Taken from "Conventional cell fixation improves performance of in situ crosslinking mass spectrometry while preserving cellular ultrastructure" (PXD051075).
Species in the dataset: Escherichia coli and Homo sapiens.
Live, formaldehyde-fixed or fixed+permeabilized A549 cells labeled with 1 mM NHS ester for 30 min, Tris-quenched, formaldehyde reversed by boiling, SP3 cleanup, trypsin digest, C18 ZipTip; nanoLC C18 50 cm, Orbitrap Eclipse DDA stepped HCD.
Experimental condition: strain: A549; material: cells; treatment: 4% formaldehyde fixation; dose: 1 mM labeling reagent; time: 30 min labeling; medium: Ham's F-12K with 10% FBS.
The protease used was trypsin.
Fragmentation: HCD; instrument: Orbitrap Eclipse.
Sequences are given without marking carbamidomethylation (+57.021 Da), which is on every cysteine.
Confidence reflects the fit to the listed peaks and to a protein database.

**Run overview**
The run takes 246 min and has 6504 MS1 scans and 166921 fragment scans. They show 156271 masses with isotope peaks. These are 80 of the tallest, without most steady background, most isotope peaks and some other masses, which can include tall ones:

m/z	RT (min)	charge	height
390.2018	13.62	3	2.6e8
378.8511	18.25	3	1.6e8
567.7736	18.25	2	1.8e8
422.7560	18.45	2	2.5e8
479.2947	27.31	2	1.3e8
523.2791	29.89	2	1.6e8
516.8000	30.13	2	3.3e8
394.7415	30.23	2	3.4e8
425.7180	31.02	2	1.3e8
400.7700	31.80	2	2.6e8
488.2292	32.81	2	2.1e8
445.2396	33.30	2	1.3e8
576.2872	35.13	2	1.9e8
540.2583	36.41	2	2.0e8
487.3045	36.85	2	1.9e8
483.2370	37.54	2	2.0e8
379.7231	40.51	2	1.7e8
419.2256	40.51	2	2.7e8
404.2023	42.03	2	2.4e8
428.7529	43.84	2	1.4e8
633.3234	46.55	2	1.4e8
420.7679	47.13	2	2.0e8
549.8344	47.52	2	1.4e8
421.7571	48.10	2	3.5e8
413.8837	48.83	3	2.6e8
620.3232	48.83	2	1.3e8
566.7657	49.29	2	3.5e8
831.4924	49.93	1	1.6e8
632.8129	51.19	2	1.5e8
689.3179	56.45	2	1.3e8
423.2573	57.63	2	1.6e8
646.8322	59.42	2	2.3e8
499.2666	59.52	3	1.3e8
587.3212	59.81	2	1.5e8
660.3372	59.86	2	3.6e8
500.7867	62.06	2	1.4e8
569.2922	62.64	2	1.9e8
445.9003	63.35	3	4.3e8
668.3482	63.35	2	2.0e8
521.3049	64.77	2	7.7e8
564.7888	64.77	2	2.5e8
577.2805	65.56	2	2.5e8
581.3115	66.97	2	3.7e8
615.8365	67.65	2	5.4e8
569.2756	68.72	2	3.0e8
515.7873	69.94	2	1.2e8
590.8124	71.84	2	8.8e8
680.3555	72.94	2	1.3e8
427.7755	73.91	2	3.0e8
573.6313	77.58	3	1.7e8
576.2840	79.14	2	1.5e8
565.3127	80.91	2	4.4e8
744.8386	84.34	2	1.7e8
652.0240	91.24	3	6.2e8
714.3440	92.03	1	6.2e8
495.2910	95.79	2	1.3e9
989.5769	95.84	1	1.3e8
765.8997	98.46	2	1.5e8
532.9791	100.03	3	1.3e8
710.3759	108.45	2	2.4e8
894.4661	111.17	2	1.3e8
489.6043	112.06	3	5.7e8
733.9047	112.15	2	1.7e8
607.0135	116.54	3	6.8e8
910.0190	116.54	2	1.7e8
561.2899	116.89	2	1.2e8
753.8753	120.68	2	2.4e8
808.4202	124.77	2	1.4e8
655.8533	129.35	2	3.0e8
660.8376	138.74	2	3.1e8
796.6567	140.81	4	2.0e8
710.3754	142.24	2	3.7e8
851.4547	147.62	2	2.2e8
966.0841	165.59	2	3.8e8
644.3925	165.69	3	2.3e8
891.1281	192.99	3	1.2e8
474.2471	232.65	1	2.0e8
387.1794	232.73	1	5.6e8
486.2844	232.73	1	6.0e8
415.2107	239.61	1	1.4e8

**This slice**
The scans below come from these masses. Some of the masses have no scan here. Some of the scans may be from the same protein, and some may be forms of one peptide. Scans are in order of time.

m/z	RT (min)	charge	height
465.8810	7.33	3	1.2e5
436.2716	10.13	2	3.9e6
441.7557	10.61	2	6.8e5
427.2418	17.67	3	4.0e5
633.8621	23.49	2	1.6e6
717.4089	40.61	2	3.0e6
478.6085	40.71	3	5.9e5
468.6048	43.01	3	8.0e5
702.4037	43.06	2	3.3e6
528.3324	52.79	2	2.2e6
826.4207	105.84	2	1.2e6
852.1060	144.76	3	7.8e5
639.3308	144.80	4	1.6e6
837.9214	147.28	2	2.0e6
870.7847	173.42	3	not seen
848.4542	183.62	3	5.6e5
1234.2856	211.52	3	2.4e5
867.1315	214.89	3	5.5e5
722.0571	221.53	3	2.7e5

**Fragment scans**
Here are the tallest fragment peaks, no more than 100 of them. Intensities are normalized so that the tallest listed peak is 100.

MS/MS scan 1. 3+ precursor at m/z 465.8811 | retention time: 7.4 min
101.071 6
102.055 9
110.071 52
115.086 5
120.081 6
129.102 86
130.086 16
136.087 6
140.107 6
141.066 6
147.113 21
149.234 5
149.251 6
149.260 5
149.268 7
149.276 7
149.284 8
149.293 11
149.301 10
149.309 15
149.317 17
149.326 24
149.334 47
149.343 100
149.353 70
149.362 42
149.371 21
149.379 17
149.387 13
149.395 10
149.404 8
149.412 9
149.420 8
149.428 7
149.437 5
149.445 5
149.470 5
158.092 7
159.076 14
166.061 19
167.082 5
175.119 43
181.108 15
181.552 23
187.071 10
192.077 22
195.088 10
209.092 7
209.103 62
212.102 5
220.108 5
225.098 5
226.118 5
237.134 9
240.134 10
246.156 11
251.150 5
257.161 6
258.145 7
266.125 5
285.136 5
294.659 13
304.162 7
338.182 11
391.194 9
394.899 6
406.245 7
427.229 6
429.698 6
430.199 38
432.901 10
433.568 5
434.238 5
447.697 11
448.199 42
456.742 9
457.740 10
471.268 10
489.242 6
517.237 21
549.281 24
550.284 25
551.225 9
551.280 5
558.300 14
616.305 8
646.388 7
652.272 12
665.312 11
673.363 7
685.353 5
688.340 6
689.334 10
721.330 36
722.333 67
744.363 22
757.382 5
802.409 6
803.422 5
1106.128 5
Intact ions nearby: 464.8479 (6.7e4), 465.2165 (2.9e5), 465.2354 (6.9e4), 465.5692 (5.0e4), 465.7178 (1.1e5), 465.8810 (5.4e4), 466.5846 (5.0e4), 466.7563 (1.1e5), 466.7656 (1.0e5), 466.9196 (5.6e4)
Top candidate: SSRGEVQTCSER
Match confidence: 0.90
Not ruled out: none close
Protein: V-type immunoglobulin domain-containing suppressor of T-cell activation (VSIR, Q9H7M9)
Matched peaks:
101.071	Q immonium
102.055	E immonium
158.092	y(1)-NH3
175.119	y(1)
304.162	y(2)
391.194	y(3)
489.242	a(5)
517.237	b(5)
551.225	y(4)
616.305	b(6)
652.272	y(5)
744.363	b(7)

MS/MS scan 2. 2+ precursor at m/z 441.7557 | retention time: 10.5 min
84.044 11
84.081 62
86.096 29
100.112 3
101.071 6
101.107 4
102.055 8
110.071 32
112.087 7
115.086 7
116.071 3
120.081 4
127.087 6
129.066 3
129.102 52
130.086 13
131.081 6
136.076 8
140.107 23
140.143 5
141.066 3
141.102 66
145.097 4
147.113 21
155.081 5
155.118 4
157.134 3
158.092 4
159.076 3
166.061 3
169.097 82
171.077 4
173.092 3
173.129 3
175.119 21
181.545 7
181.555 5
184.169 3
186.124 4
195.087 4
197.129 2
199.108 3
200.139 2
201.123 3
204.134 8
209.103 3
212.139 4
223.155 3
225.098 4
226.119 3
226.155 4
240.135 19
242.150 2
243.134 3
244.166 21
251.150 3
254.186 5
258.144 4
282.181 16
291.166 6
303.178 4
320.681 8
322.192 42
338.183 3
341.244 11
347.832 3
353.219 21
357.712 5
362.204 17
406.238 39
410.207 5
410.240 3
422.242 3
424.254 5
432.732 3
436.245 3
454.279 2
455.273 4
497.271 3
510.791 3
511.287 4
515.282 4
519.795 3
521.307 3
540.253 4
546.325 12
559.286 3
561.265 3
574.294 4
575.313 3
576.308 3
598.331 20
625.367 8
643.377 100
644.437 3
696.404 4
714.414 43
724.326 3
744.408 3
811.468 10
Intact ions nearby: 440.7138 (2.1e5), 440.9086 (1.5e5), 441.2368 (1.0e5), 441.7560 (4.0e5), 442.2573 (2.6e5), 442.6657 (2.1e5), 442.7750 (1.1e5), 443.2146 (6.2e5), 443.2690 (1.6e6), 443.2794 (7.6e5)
Top candidate: APAPK(+56.03)ASGK
Match confidence: 0.90
Not ruled out: none close
Protein: Large ribosomal subunit protein eL14 (RPL14, P50914)
Matched peaks:
84.081	K-NH3 immonium
101.107	K immonium
129.102	y(1)-H2O
130.086	y(1)-NH3
131.081	internal-AS-CO
141.066	internal-AS-H2O
141.102	a(2)
147.113	y(1)
159.076	internal-AS
169.097	b(2)
173.092	y(4)-NH3++
186.124	y(2)-H2O
204.134	y(2)
212.139	a(3)
240.135	b(3)
254.186	internal-PK(+56.03)-CO
282.181	internal-PK(+56.03)
291.166	y(3)
322.192	y(6)++
353.219	internal-APK(+56.03)
357.712	y(7)++
362.204	y(4)
406.238	y(8)++
424.254	internal-APK(+56.03)A
497.271	internal-PK(+56.03)ASG
521.307	b(5)
546.325	y(5)
575.313	b(6)-NH3
625.367	y(6)-H2O
643.377	y(6)
696.404	y(7)-H2O
714.414	y(7)
811.468	y(8)

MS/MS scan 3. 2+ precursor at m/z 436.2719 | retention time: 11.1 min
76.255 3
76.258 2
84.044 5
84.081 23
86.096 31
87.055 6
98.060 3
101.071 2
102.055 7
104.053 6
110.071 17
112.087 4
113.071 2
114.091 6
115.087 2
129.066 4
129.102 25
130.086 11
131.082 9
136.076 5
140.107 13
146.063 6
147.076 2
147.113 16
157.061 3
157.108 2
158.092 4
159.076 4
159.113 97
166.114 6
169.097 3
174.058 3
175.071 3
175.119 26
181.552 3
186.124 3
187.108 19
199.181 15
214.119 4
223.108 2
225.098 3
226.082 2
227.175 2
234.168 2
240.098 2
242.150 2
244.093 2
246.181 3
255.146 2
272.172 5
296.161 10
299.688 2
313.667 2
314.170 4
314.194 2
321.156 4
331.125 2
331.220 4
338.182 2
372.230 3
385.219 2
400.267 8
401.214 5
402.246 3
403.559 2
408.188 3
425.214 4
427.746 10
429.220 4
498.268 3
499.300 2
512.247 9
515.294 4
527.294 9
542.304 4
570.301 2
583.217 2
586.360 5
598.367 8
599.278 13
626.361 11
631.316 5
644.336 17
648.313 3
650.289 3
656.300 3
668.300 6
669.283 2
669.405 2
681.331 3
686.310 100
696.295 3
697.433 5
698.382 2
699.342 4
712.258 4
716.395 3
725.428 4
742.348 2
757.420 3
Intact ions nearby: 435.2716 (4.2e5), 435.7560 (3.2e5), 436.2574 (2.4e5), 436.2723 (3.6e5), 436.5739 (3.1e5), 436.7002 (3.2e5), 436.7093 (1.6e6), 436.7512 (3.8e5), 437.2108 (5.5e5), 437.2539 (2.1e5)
Top candidate: unassigned

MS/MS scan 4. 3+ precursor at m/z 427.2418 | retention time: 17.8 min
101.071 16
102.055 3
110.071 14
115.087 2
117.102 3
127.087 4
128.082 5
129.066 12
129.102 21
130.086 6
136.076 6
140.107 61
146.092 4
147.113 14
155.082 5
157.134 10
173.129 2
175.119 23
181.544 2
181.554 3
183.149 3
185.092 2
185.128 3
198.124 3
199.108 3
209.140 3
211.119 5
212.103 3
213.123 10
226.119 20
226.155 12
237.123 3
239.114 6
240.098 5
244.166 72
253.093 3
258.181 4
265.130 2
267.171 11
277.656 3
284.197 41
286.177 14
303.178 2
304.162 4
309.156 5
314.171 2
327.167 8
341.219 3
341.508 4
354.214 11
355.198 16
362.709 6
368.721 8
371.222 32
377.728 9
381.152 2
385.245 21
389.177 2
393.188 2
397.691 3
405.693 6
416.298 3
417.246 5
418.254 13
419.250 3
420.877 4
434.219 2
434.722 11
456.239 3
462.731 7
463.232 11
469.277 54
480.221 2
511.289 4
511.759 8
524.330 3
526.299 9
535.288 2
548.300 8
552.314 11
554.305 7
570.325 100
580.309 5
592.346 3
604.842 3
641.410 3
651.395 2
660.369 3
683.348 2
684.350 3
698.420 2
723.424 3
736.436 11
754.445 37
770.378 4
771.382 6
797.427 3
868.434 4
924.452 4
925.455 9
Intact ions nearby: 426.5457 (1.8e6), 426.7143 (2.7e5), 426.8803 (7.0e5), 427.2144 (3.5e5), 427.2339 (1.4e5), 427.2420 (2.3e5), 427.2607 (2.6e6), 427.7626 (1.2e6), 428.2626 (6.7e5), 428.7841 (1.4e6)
Top candidate: ALK(+56.03)NHEDKIR
Match confidence: 0.40
Not ruled out: something else, 0.60
Protein: EH domain-containing protein 1 (EHD1, Q9H4M9), if the peptide is right
Matched peaks:
102.055	E immonium
110.071	H immonium
157.134	a(2)
175.119	y(1)
185.128	b(2)
416.298	y(3)
456.239	y(7)++
548.300	y(8)++
604.842	y(9)++
660.369	y(5)
797.427	y(6)

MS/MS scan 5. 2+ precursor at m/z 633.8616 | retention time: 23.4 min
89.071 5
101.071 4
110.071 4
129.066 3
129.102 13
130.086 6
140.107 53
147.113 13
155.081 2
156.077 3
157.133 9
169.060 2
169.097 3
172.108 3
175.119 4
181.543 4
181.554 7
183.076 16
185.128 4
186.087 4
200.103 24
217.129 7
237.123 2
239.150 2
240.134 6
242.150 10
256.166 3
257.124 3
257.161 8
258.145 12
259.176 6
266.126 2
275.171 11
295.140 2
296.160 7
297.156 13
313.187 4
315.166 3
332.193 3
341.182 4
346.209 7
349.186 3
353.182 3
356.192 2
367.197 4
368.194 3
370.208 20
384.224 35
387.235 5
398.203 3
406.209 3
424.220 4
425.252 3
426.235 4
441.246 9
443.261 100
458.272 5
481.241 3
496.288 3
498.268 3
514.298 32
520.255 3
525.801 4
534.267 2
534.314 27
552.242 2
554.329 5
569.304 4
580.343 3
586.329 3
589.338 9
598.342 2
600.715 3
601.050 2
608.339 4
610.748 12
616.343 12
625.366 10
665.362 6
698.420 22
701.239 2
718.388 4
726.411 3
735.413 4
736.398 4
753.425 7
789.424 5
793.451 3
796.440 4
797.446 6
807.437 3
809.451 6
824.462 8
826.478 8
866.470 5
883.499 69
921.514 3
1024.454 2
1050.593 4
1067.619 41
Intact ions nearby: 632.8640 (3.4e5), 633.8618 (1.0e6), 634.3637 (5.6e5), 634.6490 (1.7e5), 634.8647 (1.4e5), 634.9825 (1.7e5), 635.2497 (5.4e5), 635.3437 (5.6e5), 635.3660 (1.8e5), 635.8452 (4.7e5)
Top candidate: AQK(+56.03)GQK(+56.03)APAQK
Match confidence: 0.90
Not ruled out: none close
Protein: Large ribosomal subunit protein eL14 (RPL14, P50914)
Matched peaks:
101.071	Q immonium
129.102	y(1)-H2O
130.086	y(1)-NH3
147.113	y(1)
169.097	internal-AP
172.108	a(2)
183.076	b(2)-NH3
186.087	internal-GQ
200.103	b(2)
240.134	internal-APA
242.150	internal-K(+56.03)G
256.166	internal-K(+56.03)A
257.161	y(2)-H2O
258.145	y(2)-NH3
275.171	y(2)
297.156	internal-PAQ
313.187	internal-QK(+56.03)
346.209	y(3)
367.197	b(3)-NH3
368.194	internal-APAQ
370.208	internal-QK(+56.03)G
384.224	b(3)
424.220	b(4)-NH3
425.252	y(4)-H2O
426.235	y(4)-NH3
441.246	b(4)
443.261	y(4)
498.268	internal-QK(+56.03)GQ
514.298	y(5)
525.801	y(9)-NH3++
534.314	y(9)++
554.329	internal-K(+56.03)GQK(+56.03)
569.304	b(5)
598.342	y(10)++
698.420	y(6)
735.413	b(6)-H2O
736.398	b(6)-NH3
753.425	b(6)
807.437	b(7)-NH3
809.451	y(7)-NH3
824.462	b(7)
826.478	y(7)
866.470	y(8)-NH3
883.499	y(8)
921.514	b(8)
1050.593	y(9)-NH3
1067.619	y(9)

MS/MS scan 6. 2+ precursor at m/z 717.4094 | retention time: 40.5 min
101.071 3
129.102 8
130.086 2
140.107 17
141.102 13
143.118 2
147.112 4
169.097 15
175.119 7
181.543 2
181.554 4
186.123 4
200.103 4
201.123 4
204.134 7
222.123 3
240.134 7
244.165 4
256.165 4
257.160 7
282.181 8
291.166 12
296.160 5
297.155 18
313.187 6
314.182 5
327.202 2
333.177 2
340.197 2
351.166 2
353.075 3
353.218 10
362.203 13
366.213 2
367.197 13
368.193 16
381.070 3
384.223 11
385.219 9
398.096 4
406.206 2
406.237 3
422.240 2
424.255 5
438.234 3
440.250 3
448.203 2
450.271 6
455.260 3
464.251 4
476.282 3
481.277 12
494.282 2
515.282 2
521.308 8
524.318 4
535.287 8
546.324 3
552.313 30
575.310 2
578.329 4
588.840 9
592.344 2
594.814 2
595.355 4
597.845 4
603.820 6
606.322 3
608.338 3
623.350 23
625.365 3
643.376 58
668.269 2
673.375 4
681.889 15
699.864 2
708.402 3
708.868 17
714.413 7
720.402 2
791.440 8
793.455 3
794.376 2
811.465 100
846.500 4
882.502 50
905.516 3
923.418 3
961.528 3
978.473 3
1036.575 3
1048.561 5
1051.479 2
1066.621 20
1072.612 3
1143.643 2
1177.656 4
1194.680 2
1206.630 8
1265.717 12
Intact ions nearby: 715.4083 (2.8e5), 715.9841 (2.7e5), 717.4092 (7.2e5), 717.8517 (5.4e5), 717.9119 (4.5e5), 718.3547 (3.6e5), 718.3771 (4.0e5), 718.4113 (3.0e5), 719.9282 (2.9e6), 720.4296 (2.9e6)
Compared with scan 2, this peptide measures about 551.31 Da heavier. Recurring here: that scan's y(2), y(3), y(4), y(5), y(6), y(7), y(8) and y(8)++. Moved by the same mass, divided by the ion's charge: scan 2's b(5) to 1072.612 (b(10) here), y(6)++ to 597.845 (y(11)++ here).
Top candidate: APAQK(+56.03)APAPK(+56.03)ASGK
Match confidence: 0.90
Not ruled out: none close
Protein: Large ribosomal subunit protein eL14 (RPL14, P50914)
Matched peaks:
101.071	Q immonium
129.102	y(1)-H2O
130.086	y(1)-NH3
141.102	a(2)
147.112	y(1)
169.097	b(2)
186.123	y(2)-H2O
200.103	internal-AQ
204.134	y(2)
222.123	b(3)-H2O
240.134	b(3)
256.165	internal-K(+56.03)A
282.181	internal-PK(+56.03)
291.166	y(3)
297.155	internal-PAQ
313.187	internal-QK(+56.03)
340.197	a(4)
351.166	b(4)-NH3
353.218	internal-K(+56.03)AP
362.203	y(4)
368.193	b(4)
384.223	internal-AQK(+56.03)
406.237	y(8)++
424.255	internal-K(+56.03)APA
440.250	internal-PK(+56.03)AS
450.271	internal-PAPK(+56.03)
455.260	internal-AQK(+56.03)A
481.277	internal-PAQK(+56.03)
521.308	internal-PAPK(+56.03)A
524.318	a(5)
535.287	b(5)-NH3
546.324	y(5)
552.313	b(5)
588.840	y(11)-H2O++
595.355	a(6)
597.845	y(11)++
606.322	b(6)-NH3
608.338	internal-PAPK(+56.03)AS
623.350	b(6)
625.365	y(6)-H2O
643.376	y(6)
673.375	y(13)-NH3++
681.889	y(13)++
708.402	p-H2O++
714.413	y(7)
720.402	b(7)
791.440	b(8)
793.455	y(8)-H2O
811.465	y(8)
882.502	y(9)
1066.621	y(10)
1072.612	b(10)
1143.643	b(11)
1177.656	y(11)-NH3
1194.680	y(11)
1265.717	y(12)

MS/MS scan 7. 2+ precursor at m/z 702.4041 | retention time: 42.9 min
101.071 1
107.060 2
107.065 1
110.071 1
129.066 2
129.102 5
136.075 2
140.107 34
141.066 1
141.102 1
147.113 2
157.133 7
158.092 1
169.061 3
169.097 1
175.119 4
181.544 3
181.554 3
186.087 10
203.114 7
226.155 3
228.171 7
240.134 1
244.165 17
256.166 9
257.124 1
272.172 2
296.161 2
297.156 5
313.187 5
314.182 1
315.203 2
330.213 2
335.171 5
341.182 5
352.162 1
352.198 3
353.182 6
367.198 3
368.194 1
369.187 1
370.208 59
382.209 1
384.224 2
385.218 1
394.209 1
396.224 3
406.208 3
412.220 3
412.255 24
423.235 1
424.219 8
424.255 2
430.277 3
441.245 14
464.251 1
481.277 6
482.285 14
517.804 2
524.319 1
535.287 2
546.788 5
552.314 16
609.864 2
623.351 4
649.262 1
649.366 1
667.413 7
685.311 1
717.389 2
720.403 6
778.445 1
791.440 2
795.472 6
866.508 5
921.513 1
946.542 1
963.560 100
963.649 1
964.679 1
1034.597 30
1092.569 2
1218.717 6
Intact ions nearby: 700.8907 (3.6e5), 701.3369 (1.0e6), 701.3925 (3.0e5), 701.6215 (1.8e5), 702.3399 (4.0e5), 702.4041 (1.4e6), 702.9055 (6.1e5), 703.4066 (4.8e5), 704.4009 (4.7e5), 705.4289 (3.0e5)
Top candidate: GQK(+56.03)APAQK(+56.03)APAPK
Match confidence: 0.90
Not ruled out: none close
Protein: Large ribosomal subunit protein eL14 (RPL14, P50914)
Matched peaks:
101.071	Q immonium
129.102	y(1)-H2O
141.102	internal-AP-CO
147.113	y(1)
158.092	a(2)
169.061	b(2)-NH3
169.097	internal-AP
186.087	b(2)
226.155	y(2)-H2O
228.171	internal-K(+56.03)A-CO
240.134	internal-APA
244.165	y(2)
256.166	internal-K(+56.03)A
297.156	internal-PAQ
313.187	internal-QK(+56.03)
315.203	y(3)
352.198	b(3)-H2O
353.182	b(3)-NH3
368.194	internal-APAQ
370.208	b(3)
384.224	internal-QK(+56.03)A
412.255	y(4)
423.235	b(4)-H2O
424.219	b(4)-NH3
424.255	internal-K(+56.03)APA
441.245	b(4)
481.277	internal-QK(+56.03)AP
482.285	y(9)++
517.804	y(10)++
552.314	internal-PAQK(+56.03)A
609.864	y(11)++
649.366	internal-PAQK(+56.03)AP
667.413	y(6)
778.445	y(7)-NH3
795.472	y(7)
866.508	y(8)
921.513	b(8)
946.542	y(9)-NH3
963.560	y(9)
1034.597	y(10)
1218.717	y(11)

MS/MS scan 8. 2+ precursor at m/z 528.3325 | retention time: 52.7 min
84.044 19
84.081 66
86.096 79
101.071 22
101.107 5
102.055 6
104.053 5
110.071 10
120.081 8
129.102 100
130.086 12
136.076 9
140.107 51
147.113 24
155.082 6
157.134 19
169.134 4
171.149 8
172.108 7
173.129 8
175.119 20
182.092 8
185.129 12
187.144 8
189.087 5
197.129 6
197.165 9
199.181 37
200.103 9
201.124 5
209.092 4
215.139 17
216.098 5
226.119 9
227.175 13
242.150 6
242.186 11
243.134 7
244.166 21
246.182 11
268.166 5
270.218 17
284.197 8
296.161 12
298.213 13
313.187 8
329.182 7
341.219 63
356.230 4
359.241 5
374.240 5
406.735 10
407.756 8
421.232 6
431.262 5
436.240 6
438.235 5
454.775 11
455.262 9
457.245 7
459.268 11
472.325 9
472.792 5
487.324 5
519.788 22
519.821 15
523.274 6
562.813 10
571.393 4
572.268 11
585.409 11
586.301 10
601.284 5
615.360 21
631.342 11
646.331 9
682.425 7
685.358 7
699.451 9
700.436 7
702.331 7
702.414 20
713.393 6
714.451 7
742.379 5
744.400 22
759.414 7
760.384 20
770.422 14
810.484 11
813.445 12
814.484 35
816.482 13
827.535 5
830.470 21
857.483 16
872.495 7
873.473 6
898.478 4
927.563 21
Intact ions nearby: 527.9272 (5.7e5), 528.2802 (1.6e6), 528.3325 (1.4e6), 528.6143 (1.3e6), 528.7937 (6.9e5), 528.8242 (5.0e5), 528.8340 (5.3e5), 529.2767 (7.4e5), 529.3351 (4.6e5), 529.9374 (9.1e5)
Top candidate: KLNDLIK(+56.03)R
Match confidence: 0.75
Not ruled out: something else, 0.25
Protein: EH domain-containing protein 1 (EHD1, Q9H4M9) (or a close relative), if the peptide is right
Matched peaks:
84.081	K-NH3 immonium
86.096	L/I immonium
101.107	a(1)
175.119	y(1)
242.186	b(2)
356.230	b(3)
359.241	y(2)
472.325	y(3)
519.821	p-NH3++
585.409	y(4)
682.425	y(5)-H2O
700.436	y(5)
814.484	y(6)
927.563	y(7)

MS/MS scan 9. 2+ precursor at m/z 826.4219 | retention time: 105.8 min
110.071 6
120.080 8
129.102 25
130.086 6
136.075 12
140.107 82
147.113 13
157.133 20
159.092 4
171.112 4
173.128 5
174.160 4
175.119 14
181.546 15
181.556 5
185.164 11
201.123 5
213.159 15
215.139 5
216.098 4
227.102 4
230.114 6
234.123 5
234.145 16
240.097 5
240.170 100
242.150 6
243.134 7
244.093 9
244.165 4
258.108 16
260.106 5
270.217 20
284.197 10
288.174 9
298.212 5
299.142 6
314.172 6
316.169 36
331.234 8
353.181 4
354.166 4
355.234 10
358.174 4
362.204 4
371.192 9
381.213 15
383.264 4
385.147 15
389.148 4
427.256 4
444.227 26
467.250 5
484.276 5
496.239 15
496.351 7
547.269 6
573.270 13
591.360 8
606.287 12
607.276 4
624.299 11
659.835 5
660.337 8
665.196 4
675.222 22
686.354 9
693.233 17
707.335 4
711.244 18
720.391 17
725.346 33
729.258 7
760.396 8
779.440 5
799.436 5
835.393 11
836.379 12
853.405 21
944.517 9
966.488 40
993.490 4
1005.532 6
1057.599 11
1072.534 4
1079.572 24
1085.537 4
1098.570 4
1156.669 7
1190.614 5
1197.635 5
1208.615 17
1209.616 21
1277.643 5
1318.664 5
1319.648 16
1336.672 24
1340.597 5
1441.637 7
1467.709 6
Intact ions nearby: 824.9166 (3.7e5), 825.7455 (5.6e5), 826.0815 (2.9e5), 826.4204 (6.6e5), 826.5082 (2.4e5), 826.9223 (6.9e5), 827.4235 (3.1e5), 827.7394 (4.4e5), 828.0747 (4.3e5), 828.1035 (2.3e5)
Top candidate: K(+56.03)MQELLQTQDFSK
Match confidence: 0.90
Not ruled out: none close
Protein: EH domain-containing protein 1 (EHD1, Q9H4M9)
Matched peaks:
120.080	F immonium
129.102	y(1)-H2O
130.086	y(1)-NH3
147.113	y(1)
157.133	a(1)
234.145	y(2)
288.174	a(2)
299.142	b(2)-NH3
316.169	b(2)
353.181	internal-QEL-H2O
355.234	internal-LLQ
358.174	internal-QTQ
371.192	internal-QEL
381.213	y(3)
389.148	internal-MQE
444.227	b(3)
484.276	internal-QELL
496.239	y(4)
573.270	b(4)
606.287	y(5)-H2O
607.276	y(5)-NH3
624.299	y(5)
659.835	y(11)-H2O++
660.337	y(11)-H2O++ M+1
686.354	b(5)
707.335	y(6)-H2O
725.346	y(6)
799.436	b(6)
835.393	y(7)-H2O
836.379	y(7)-NH3
853.405	y(7)
966.488	y(8)
1079.572	y(9)
1190.614	y(10)-H2O
1208.615	y(10)
1209.616	y(10) M+1
1318.664	y(11)-H2O
1319.648	y(11)-NH3
1336.672	y(11)
1467.709	y(12)

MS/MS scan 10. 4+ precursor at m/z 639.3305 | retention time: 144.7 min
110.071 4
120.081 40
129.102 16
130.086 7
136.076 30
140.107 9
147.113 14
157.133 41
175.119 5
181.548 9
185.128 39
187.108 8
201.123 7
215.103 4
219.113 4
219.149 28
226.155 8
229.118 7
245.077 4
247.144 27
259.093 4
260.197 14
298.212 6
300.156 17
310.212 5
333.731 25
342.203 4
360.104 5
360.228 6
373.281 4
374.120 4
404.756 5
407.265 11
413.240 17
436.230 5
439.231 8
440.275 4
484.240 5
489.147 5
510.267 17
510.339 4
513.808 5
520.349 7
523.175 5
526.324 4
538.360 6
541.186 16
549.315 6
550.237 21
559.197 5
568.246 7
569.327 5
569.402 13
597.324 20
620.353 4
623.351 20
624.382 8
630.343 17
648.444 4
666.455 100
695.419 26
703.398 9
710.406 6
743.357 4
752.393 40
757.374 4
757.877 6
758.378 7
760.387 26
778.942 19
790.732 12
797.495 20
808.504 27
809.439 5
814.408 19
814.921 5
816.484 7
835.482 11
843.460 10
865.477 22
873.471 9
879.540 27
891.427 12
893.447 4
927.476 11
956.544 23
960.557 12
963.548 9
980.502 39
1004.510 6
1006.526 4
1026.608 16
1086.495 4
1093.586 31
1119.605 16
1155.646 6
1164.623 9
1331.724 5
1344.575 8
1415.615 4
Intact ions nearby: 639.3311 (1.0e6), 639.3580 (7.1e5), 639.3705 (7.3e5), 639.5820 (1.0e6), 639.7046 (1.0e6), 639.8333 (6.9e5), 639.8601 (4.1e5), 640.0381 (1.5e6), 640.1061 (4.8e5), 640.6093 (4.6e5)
Top candidate: LADVDKDGLLDDEEFALANHLIK
Match confidence: 0.99
Not ruled out: none close
Protein: EH domain-containing protein 1 (EHD1, Q9H4M9)
Matched peaks:
110.071	H immonium
120.081	F immonium
129.102	y(1)-H2O
130.086	y(1)-NH3
147.113	y(1)
157.133	a(2)
185.128	b(2)
260.197	y(2)
300.156	b(3)
342.203	internal-LLD
360.104	internal-DDE
373.281	y(3)
374.120	internal-DEE
404.756	y(7)++
436.230	internal-LANH
440.275	y(8)++
489.147	internal-DDEE
510.339	y(4)
513.808	y(9)++
569.327	y(10)-H2O++
624.382	y(5)
695.419	y(6)
752.393	y(20)+++
757.374	b(7)
757.877	y(13)++
758.378	y(13)++ M+1
790.732	y(21)+++
808.504	y(7)
879.540	y(8)
927.476	b(9)
1026.608	y(9)
1155.646	y(10)
Likely interfering peptide: LALDIEIATYR, charge 2, m/z 639.36; its peaks: y(1) 175.119, b(3) 298.212, b(4) 413.240, y(3) 439.231, y(4) 510.267, b(5) 526.324, y(5) 623.351, y(7) 865.477, y(8) 980.502, y(9) 1093.586, y(10) 1164.623

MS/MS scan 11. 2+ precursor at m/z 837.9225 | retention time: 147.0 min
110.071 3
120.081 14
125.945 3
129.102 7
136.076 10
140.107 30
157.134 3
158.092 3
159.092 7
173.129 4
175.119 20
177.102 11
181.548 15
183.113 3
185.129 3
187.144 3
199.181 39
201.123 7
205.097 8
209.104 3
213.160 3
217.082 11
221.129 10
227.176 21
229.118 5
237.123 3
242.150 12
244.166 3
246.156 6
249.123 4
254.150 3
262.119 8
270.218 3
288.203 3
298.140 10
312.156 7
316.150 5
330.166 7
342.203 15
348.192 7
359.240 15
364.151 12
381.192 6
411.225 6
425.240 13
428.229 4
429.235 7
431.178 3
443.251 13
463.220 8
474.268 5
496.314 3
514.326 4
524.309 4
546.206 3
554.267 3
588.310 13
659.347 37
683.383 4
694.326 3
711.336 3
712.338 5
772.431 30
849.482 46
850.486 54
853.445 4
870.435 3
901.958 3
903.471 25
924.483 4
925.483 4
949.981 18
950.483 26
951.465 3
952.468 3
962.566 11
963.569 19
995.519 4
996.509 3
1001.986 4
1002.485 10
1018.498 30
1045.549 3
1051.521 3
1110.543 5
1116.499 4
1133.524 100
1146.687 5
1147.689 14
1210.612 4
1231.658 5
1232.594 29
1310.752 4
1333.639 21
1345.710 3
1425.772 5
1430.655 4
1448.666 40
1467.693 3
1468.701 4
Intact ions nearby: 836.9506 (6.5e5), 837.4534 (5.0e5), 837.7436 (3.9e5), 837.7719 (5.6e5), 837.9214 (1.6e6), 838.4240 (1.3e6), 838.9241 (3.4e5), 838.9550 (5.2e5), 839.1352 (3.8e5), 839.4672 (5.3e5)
Top candidate: LLDTVDDMLANDIAR
Match confidence: 0.99
Not ruled out: none close
Protein: EH domain-containing protein 1 (EHD1, Q9H4M9)
Matched peaks:
157.134	internal-LA-CO
158.092	y(1)-NH3
173.129	internal-TV-CO
175.119	y(1)
183.113	internal-TV-H2O
185.129	internal-LA
199.181	a(2)
201.123	internal-TV
217.082	internal-DT
227.176	b(2)
229.118	internal-LD
246.156	y(2)
298.140	internal-DTV-H2O
312.156	internal-LDT-H2O
316.150	internal-DTV
330.166	internal-LDT
342.203	b(3)
359.240	y(3)
425.240	b(4)-H2O
429.235	internal-LDTV
431.178	internal-DTVD
443.251	b(4)
474.268	y(4)
524.309	b(5)-H2O
588.310	y(5)
659.347	y(6)
772.431	y(7)
903.471	y(8)
1018.498	y(9)
1116.499	y(10)-NH3
1133.524	y(10)
1232.594	y(11)
1333.639	y(12)
1430.655	y(13)-H2O
1448.666	y(13)
Likely interfering peptide: GFGFVTYATVEEVDAAMNARPHK, charge 3, m/z 837.41; its peaks: b(2) 205.097, b(3) 262.119, y(7) 853.445, y(8) 924.483, y(9) 995.519, y(10) 1110.543, y(13) 1467.693

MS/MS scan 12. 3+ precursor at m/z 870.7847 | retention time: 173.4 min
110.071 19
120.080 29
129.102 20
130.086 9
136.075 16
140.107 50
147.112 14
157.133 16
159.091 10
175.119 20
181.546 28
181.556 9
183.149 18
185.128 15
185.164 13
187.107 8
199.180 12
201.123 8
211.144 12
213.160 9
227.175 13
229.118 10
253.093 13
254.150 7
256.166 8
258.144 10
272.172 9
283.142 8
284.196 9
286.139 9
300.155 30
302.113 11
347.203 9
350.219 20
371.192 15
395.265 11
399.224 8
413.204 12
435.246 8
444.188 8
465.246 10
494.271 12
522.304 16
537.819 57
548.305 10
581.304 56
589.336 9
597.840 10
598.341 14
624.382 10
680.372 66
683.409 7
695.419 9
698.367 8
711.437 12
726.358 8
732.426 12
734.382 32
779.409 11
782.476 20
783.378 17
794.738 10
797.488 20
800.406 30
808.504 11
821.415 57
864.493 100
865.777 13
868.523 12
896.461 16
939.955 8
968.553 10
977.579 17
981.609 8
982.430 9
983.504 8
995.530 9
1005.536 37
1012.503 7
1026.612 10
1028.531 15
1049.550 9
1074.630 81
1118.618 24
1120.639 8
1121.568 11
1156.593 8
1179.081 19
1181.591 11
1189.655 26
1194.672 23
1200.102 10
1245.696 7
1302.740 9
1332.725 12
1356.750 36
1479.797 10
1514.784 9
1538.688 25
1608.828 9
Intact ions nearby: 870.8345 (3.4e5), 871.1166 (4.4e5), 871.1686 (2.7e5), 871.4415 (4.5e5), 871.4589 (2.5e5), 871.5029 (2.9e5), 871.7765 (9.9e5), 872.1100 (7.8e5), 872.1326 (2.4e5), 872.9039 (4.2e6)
Top candidate: LADVDK(+56.03)DGLLDDEEFALANHLIK
Match confidence: 0.40
Not ruled out: something else, 0.60
Protein: EH domain-containing protein 1 (EHD1, Q9H4M9), if the peptide is right
Matched peaks:
110.071	H immonium
120.080	F immonium
129.102	y(1)-H2O
130.086	y(1)-NH3
147.112	y(1)
157.133	a(2)
185.128	b(2)
300.155	b(3)
399.224	b(4)
624.382	y(5)
695.419	y(6)
698.367	b(6)
808.504	y(7)
983.504	b(9)
1026.612	y(9)

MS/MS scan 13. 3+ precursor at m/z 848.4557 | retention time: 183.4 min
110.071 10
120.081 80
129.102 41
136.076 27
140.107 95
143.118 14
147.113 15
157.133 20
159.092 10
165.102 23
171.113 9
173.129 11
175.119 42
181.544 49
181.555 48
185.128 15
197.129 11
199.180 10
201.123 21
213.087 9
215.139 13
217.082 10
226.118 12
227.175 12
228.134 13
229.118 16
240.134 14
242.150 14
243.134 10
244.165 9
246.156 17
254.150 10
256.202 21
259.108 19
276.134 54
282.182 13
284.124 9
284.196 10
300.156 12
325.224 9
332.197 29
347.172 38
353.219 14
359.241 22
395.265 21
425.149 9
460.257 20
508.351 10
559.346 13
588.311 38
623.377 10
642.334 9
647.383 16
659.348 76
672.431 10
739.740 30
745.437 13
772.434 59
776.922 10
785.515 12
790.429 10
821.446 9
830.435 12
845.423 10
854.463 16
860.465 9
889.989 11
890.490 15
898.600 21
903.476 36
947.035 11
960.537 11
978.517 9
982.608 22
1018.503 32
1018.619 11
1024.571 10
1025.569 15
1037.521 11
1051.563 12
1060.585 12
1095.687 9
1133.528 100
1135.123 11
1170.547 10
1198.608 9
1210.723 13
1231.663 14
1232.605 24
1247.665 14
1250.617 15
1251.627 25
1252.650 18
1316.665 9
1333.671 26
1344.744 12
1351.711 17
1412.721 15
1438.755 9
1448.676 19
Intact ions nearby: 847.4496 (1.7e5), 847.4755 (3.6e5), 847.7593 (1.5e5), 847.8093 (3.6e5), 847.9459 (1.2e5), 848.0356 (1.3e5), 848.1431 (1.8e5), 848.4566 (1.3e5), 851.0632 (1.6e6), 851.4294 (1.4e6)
Compared with scan 11, the neutral mass is about 868.51 Da heavier. Recurring here: scan 11's y(5), y(6), y(7), y(8), y(9), y(10), y(11) and y(13). Shifted by that mass: that scan's b(2) to 1095.687 (b(9) here), b(3) to 1210.723 (b(10) here).
Top candidate: FQALKPK(+56.03)LLDTVDDMLANDIAR
Match confidence: 0.75
Not ruled out: FQALK(+56.03)PKLLDTVDDMLANDIAR, 0.10
The peaks do not settle the modification site.
Protein: EH domain-containing protein 1 (EHD1, Q9H4M9)
Matched peaks, taking the likeliest candidate:
120.081	F immonium
175.119	y(1)
246.156	y(2)
259.108	b(2)-NH3
276.134	b(2)
300.156	internal-DIA
347.172	b(3)
359.241	y(3)
395.265	internal-PK(+56.03)L
460.257	b(4)
508.351	internal-PK(+56.03)LL
588.311	y(5)
623.377	internal-PK(+56.03)LLD
647.383	b(11)-H2O++
659.348	y(6)
772.434	y(7)
903.476	y(8)
982.608	b(8)
1018.503	y(9)
1095.687	b(9)
1133.528	y(10)
1210.723	b(10)
1232.605	y(11)
1448.676	y(13)

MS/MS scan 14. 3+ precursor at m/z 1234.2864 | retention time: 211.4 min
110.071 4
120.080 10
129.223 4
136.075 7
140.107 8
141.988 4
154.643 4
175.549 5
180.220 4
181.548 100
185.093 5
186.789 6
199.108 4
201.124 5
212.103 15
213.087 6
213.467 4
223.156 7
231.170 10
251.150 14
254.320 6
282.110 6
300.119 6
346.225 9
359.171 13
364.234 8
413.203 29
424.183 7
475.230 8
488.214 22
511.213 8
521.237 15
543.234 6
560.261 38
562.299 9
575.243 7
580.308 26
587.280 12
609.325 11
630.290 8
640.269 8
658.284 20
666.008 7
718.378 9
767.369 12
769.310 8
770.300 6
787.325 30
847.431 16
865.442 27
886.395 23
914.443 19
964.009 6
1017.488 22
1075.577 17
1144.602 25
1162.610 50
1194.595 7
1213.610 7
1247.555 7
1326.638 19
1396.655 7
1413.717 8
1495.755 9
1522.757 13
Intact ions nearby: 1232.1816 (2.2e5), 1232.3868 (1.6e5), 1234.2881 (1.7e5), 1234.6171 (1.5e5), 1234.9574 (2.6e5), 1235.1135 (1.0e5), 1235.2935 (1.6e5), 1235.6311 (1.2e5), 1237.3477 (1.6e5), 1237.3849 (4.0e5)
Top candidate: HLLSEPSTPLSPPGPGDVFFPSLDPVPDSPNFEVI
Match confidence: 0.90
Not ruled out: none close
Protein: V-type immunoglobulin domain-containing suppressor of T-cell activation (VSIR, Q9H7M9)
Matched peaks:
110.071	H immonium
120.080	F immonium
212.103	internal-GPG
223.156	a(2)
231.170	y(2)
251.150	b(2)
282.110	internal-PDS-H2O
300.119	internal-PDS
346.225	b(3)-H2O
359.171	internal-PNF
364.234	b(3)
413.203	internal-PSLD
424.183	internal-PGPGD
488.214	internal-PNFE
511.213	internal-PDSPN
521.237	internal-PPGPGD
562.299	b(5)-H2O
580.308	b(5)
587.280	internal-PNFEV
609.325	internal-PSLDPV
658.284	internal-PDSPNF
718.378	y(6)
847.431	b(8)-H2O
865.442	b(8)
1017.488	y(9)
1075.577	b(10)
1144.602	b(11)-H2O
1162.610	b(11)
1213.610	y(11)

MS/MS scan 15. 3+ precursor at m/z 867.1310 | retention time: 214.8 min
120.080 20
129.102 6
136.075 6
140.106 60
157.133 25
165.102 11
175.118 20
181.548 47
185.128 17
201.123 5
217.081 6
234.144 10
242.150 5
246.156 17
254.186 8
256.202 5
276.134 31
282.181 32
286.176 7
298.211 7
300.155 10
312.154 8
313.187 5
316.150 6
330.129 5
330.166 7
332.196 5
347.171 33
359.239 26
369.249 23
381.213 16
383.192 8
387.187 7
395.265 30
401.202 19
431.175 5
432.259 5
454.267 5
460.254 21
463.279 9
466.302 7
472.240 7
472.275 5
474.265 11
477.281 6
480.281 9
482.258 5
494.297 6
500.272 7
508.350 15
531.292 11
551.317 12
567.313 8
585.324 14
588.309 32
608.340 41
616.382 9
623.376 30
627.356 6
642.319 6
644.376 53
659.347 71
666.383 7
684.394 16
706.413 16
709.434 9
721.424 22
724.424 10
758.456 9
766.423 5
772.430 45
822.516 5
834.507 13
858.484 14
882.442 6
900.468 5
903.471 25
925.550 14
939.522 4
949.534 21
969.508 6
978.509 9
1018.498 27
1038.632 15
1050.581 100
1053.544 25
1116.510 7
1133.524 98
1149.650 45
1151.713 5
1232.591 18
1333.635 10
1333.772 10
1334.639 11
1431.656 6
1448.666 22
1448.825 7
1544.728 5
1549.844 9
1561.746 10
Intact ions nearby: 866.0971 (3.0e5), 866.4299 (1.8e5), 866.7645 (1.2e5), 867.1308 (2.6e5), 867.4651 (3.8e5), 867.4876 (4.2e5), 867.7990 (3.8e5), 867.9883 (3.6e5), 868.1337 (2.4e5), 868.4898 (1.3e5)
Compared with scan 11, the neutral mass is about 924.54 Da heavier. Shared peaks include scan 11's y(6), y(7), y(8), y(9), y(10), y(11), y(12) and y(13). Moved by the same mass: that scan's b(2) to 1151.713 (b(9) here).
Top candidate: FQALK(+56.03)PK(+56.03)LLDTVDDMLANDIAR
Match confidence: 0.90
Not ruled out: none close
Protein: EH domain-containing protein 1 (EHD1, Q9H4M9)
Matched peaks:
120.080	F immonium
157.133	internal-AL-CO
175.118	y(1)
185.128	internal-AL
201.123	internal-TV
217.081	internal-DT
246.156	y(2)
254.186	internal-K(+56.03)P-CO
276.134	b(2)
282.181	internal-K(+56.03)P
298.211	internal-LK(+56.03)
300.155	internal-DIA
312.154	internal-LDT-H2O
313.187	internal-QAL
316.150	internal-DTV
330.129	internal-VDD
330.166	internal-LDT
347.171	b(3)
359.239	y(3)
369.249	internal-ALK(+56.03)
395.265	internal-LK(+56.03)P
431.175	internal-DTVD
432.259	a(4)
460.254	b(4)
463.279	b(7)++
466.302	internal-K(+56.03)PK(+56.03)
474.265	y(4)
508.350	internal-PK(+56.03)LL
588.309	y(5)
616.382	a(5)
623.376	internal-PK(+56.03)LLD
642.319	y(6)-NH3
644.376	b(5)
659.347	y(6)
684.394	b(11)++
724.424	internal-PK(+56.03)LLDT
772.430	y(7)
903.471	y(8)
925.550	b(7)
969.508	y(17)-H2O++
978.509	y(17)++
1018.498	y(9)
1038.632	b(8)
1133.524	y(10)
1151.713	b(9)
1232.591	y(11)
1333.635	y(12)
1334.639	y(12) M+1
1448.666	y(13)
1544.728	y(14)-NH3
1561.746	y(14)

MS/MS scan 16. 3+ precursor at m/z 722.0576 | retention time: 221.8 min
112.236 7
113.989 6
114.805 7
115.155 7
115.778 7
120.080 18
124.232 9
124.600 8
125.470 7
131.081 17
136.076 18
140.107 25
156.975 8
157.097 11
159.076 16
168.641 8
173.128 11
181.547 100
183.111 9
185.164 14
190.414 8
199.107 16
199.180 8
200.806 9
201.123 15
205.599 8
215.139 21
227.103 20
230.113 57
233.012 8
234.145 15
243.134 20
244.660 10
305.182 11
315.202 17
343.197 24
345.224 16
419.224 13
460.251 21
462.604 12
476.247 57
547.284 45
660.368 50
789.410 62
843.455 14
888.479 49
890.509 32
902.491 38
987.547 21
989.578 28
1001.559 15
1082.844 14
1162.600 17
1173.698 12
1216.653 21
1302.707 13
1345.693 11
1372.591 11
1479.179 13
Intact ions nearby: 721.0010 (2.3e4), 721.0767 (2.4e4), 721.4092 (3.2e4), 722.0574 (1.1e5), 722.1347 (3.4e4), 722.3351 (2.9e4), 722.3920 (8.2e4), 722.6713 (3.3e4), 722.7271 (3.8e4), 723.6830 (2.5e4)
Top candidate: FIQSNNLKAHILTHANTNK
Match confidence: 0.60
Not ruled out: something else, 0.40
Protein: Zinc finger protein 42 homolog (ZFP42, Q96MM3), if the peptide is right
Matched peaks:
120.080	F immonium
131.081	y(2)++
230.113	y(4)-NH3++
476.247	b(4)
547.284	y(5)
888.479	y(16)++

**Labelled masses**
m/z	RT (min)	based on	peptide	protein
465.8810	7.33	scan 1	SSRGEVQTCSER	VSIR
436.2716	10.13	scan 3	unassigned	-
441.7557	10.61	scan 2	APAPK(+56.03)ASGK	RPL14
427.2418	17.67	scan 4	ALK(+56.03)NHEDKIR (only a guess)	EHD1, if the peptide is right
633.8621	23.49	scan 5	AQK(+56.03)GQK(+56.03)APAQK	RPL14
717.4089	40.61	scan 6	APAQK(+56.03)APAPK(+56.03)ASGK	RPL14
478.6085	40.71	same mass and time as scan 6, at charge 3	APAQK(+56.03)APAPK(+56.03)ASGK	RPL14
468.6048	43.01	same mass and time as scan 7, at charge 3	GQK(+56.03)APAQK(+56.03)APAPK	RPL14
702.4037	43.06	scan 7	GQK(+56.03)APAQK(+56.03)APAPK	RPL14
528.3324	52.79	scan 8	KLNDLIK(+56.03)R (uncertain)	EHD1 (or a close relative), if the peptide is right
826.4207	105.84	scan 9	K(+56.03)MQELLQTQDFSK	EHD1
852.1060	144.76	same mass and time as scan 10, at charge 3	LADVDKDGLLDDEEFALANHLIK	EHD1
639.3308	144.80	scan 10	LADVDKDGLLDDEEFALANHLIK	EHD1
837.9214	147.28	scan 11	LLDTVDDMLANDIAR	EHD1
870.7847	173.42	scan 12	LADVDK(+56.03)DGLLDDEEFALANHLIK (only a guess)	EHD1, if the peptide is right
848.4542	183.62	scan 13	FQALKPK(+56.03)LLDTVDDMLANDIAR (site uncertain)	EHD1
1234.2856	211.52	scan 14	HLLSEPSTPLSPPGPGDVFFPSLDPVPDSPNFEVI	VSIR
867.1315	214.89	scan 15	FQALK(+56.03)PK(+56.03)LLDTVDDMLANDIAR	EHD1
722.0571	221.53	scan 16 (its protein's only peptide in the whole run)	FIQSNNLKAHILTHANTNK (uncertain)	ZFP42, if the peptide is right (rests on one peptide)

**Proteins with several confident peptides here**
- Scans 1 and 14: 2 peptides of V-type immunoglobulin domain-containing suppressor of T-cell activation (VSIR, Q9H7M9). These scans cover residues 75-86 and 277-311 of its 311 residues.
- Scans 2, 5, 6 and 7: 4 peptides of Large ribosomal subunit protein eL14 (RPL14, P50914). These scans cover residues 194-213 of its 215 residues.
- Scans 9, 10, 11, 13 and 15: 4 peptides of EH domain-containing protein 1 (EHD1, Q9H4M9). These scans cover residues 358-392 and 487-509 of its 534 residues. Scans 4, 8 and 12 may belong here too.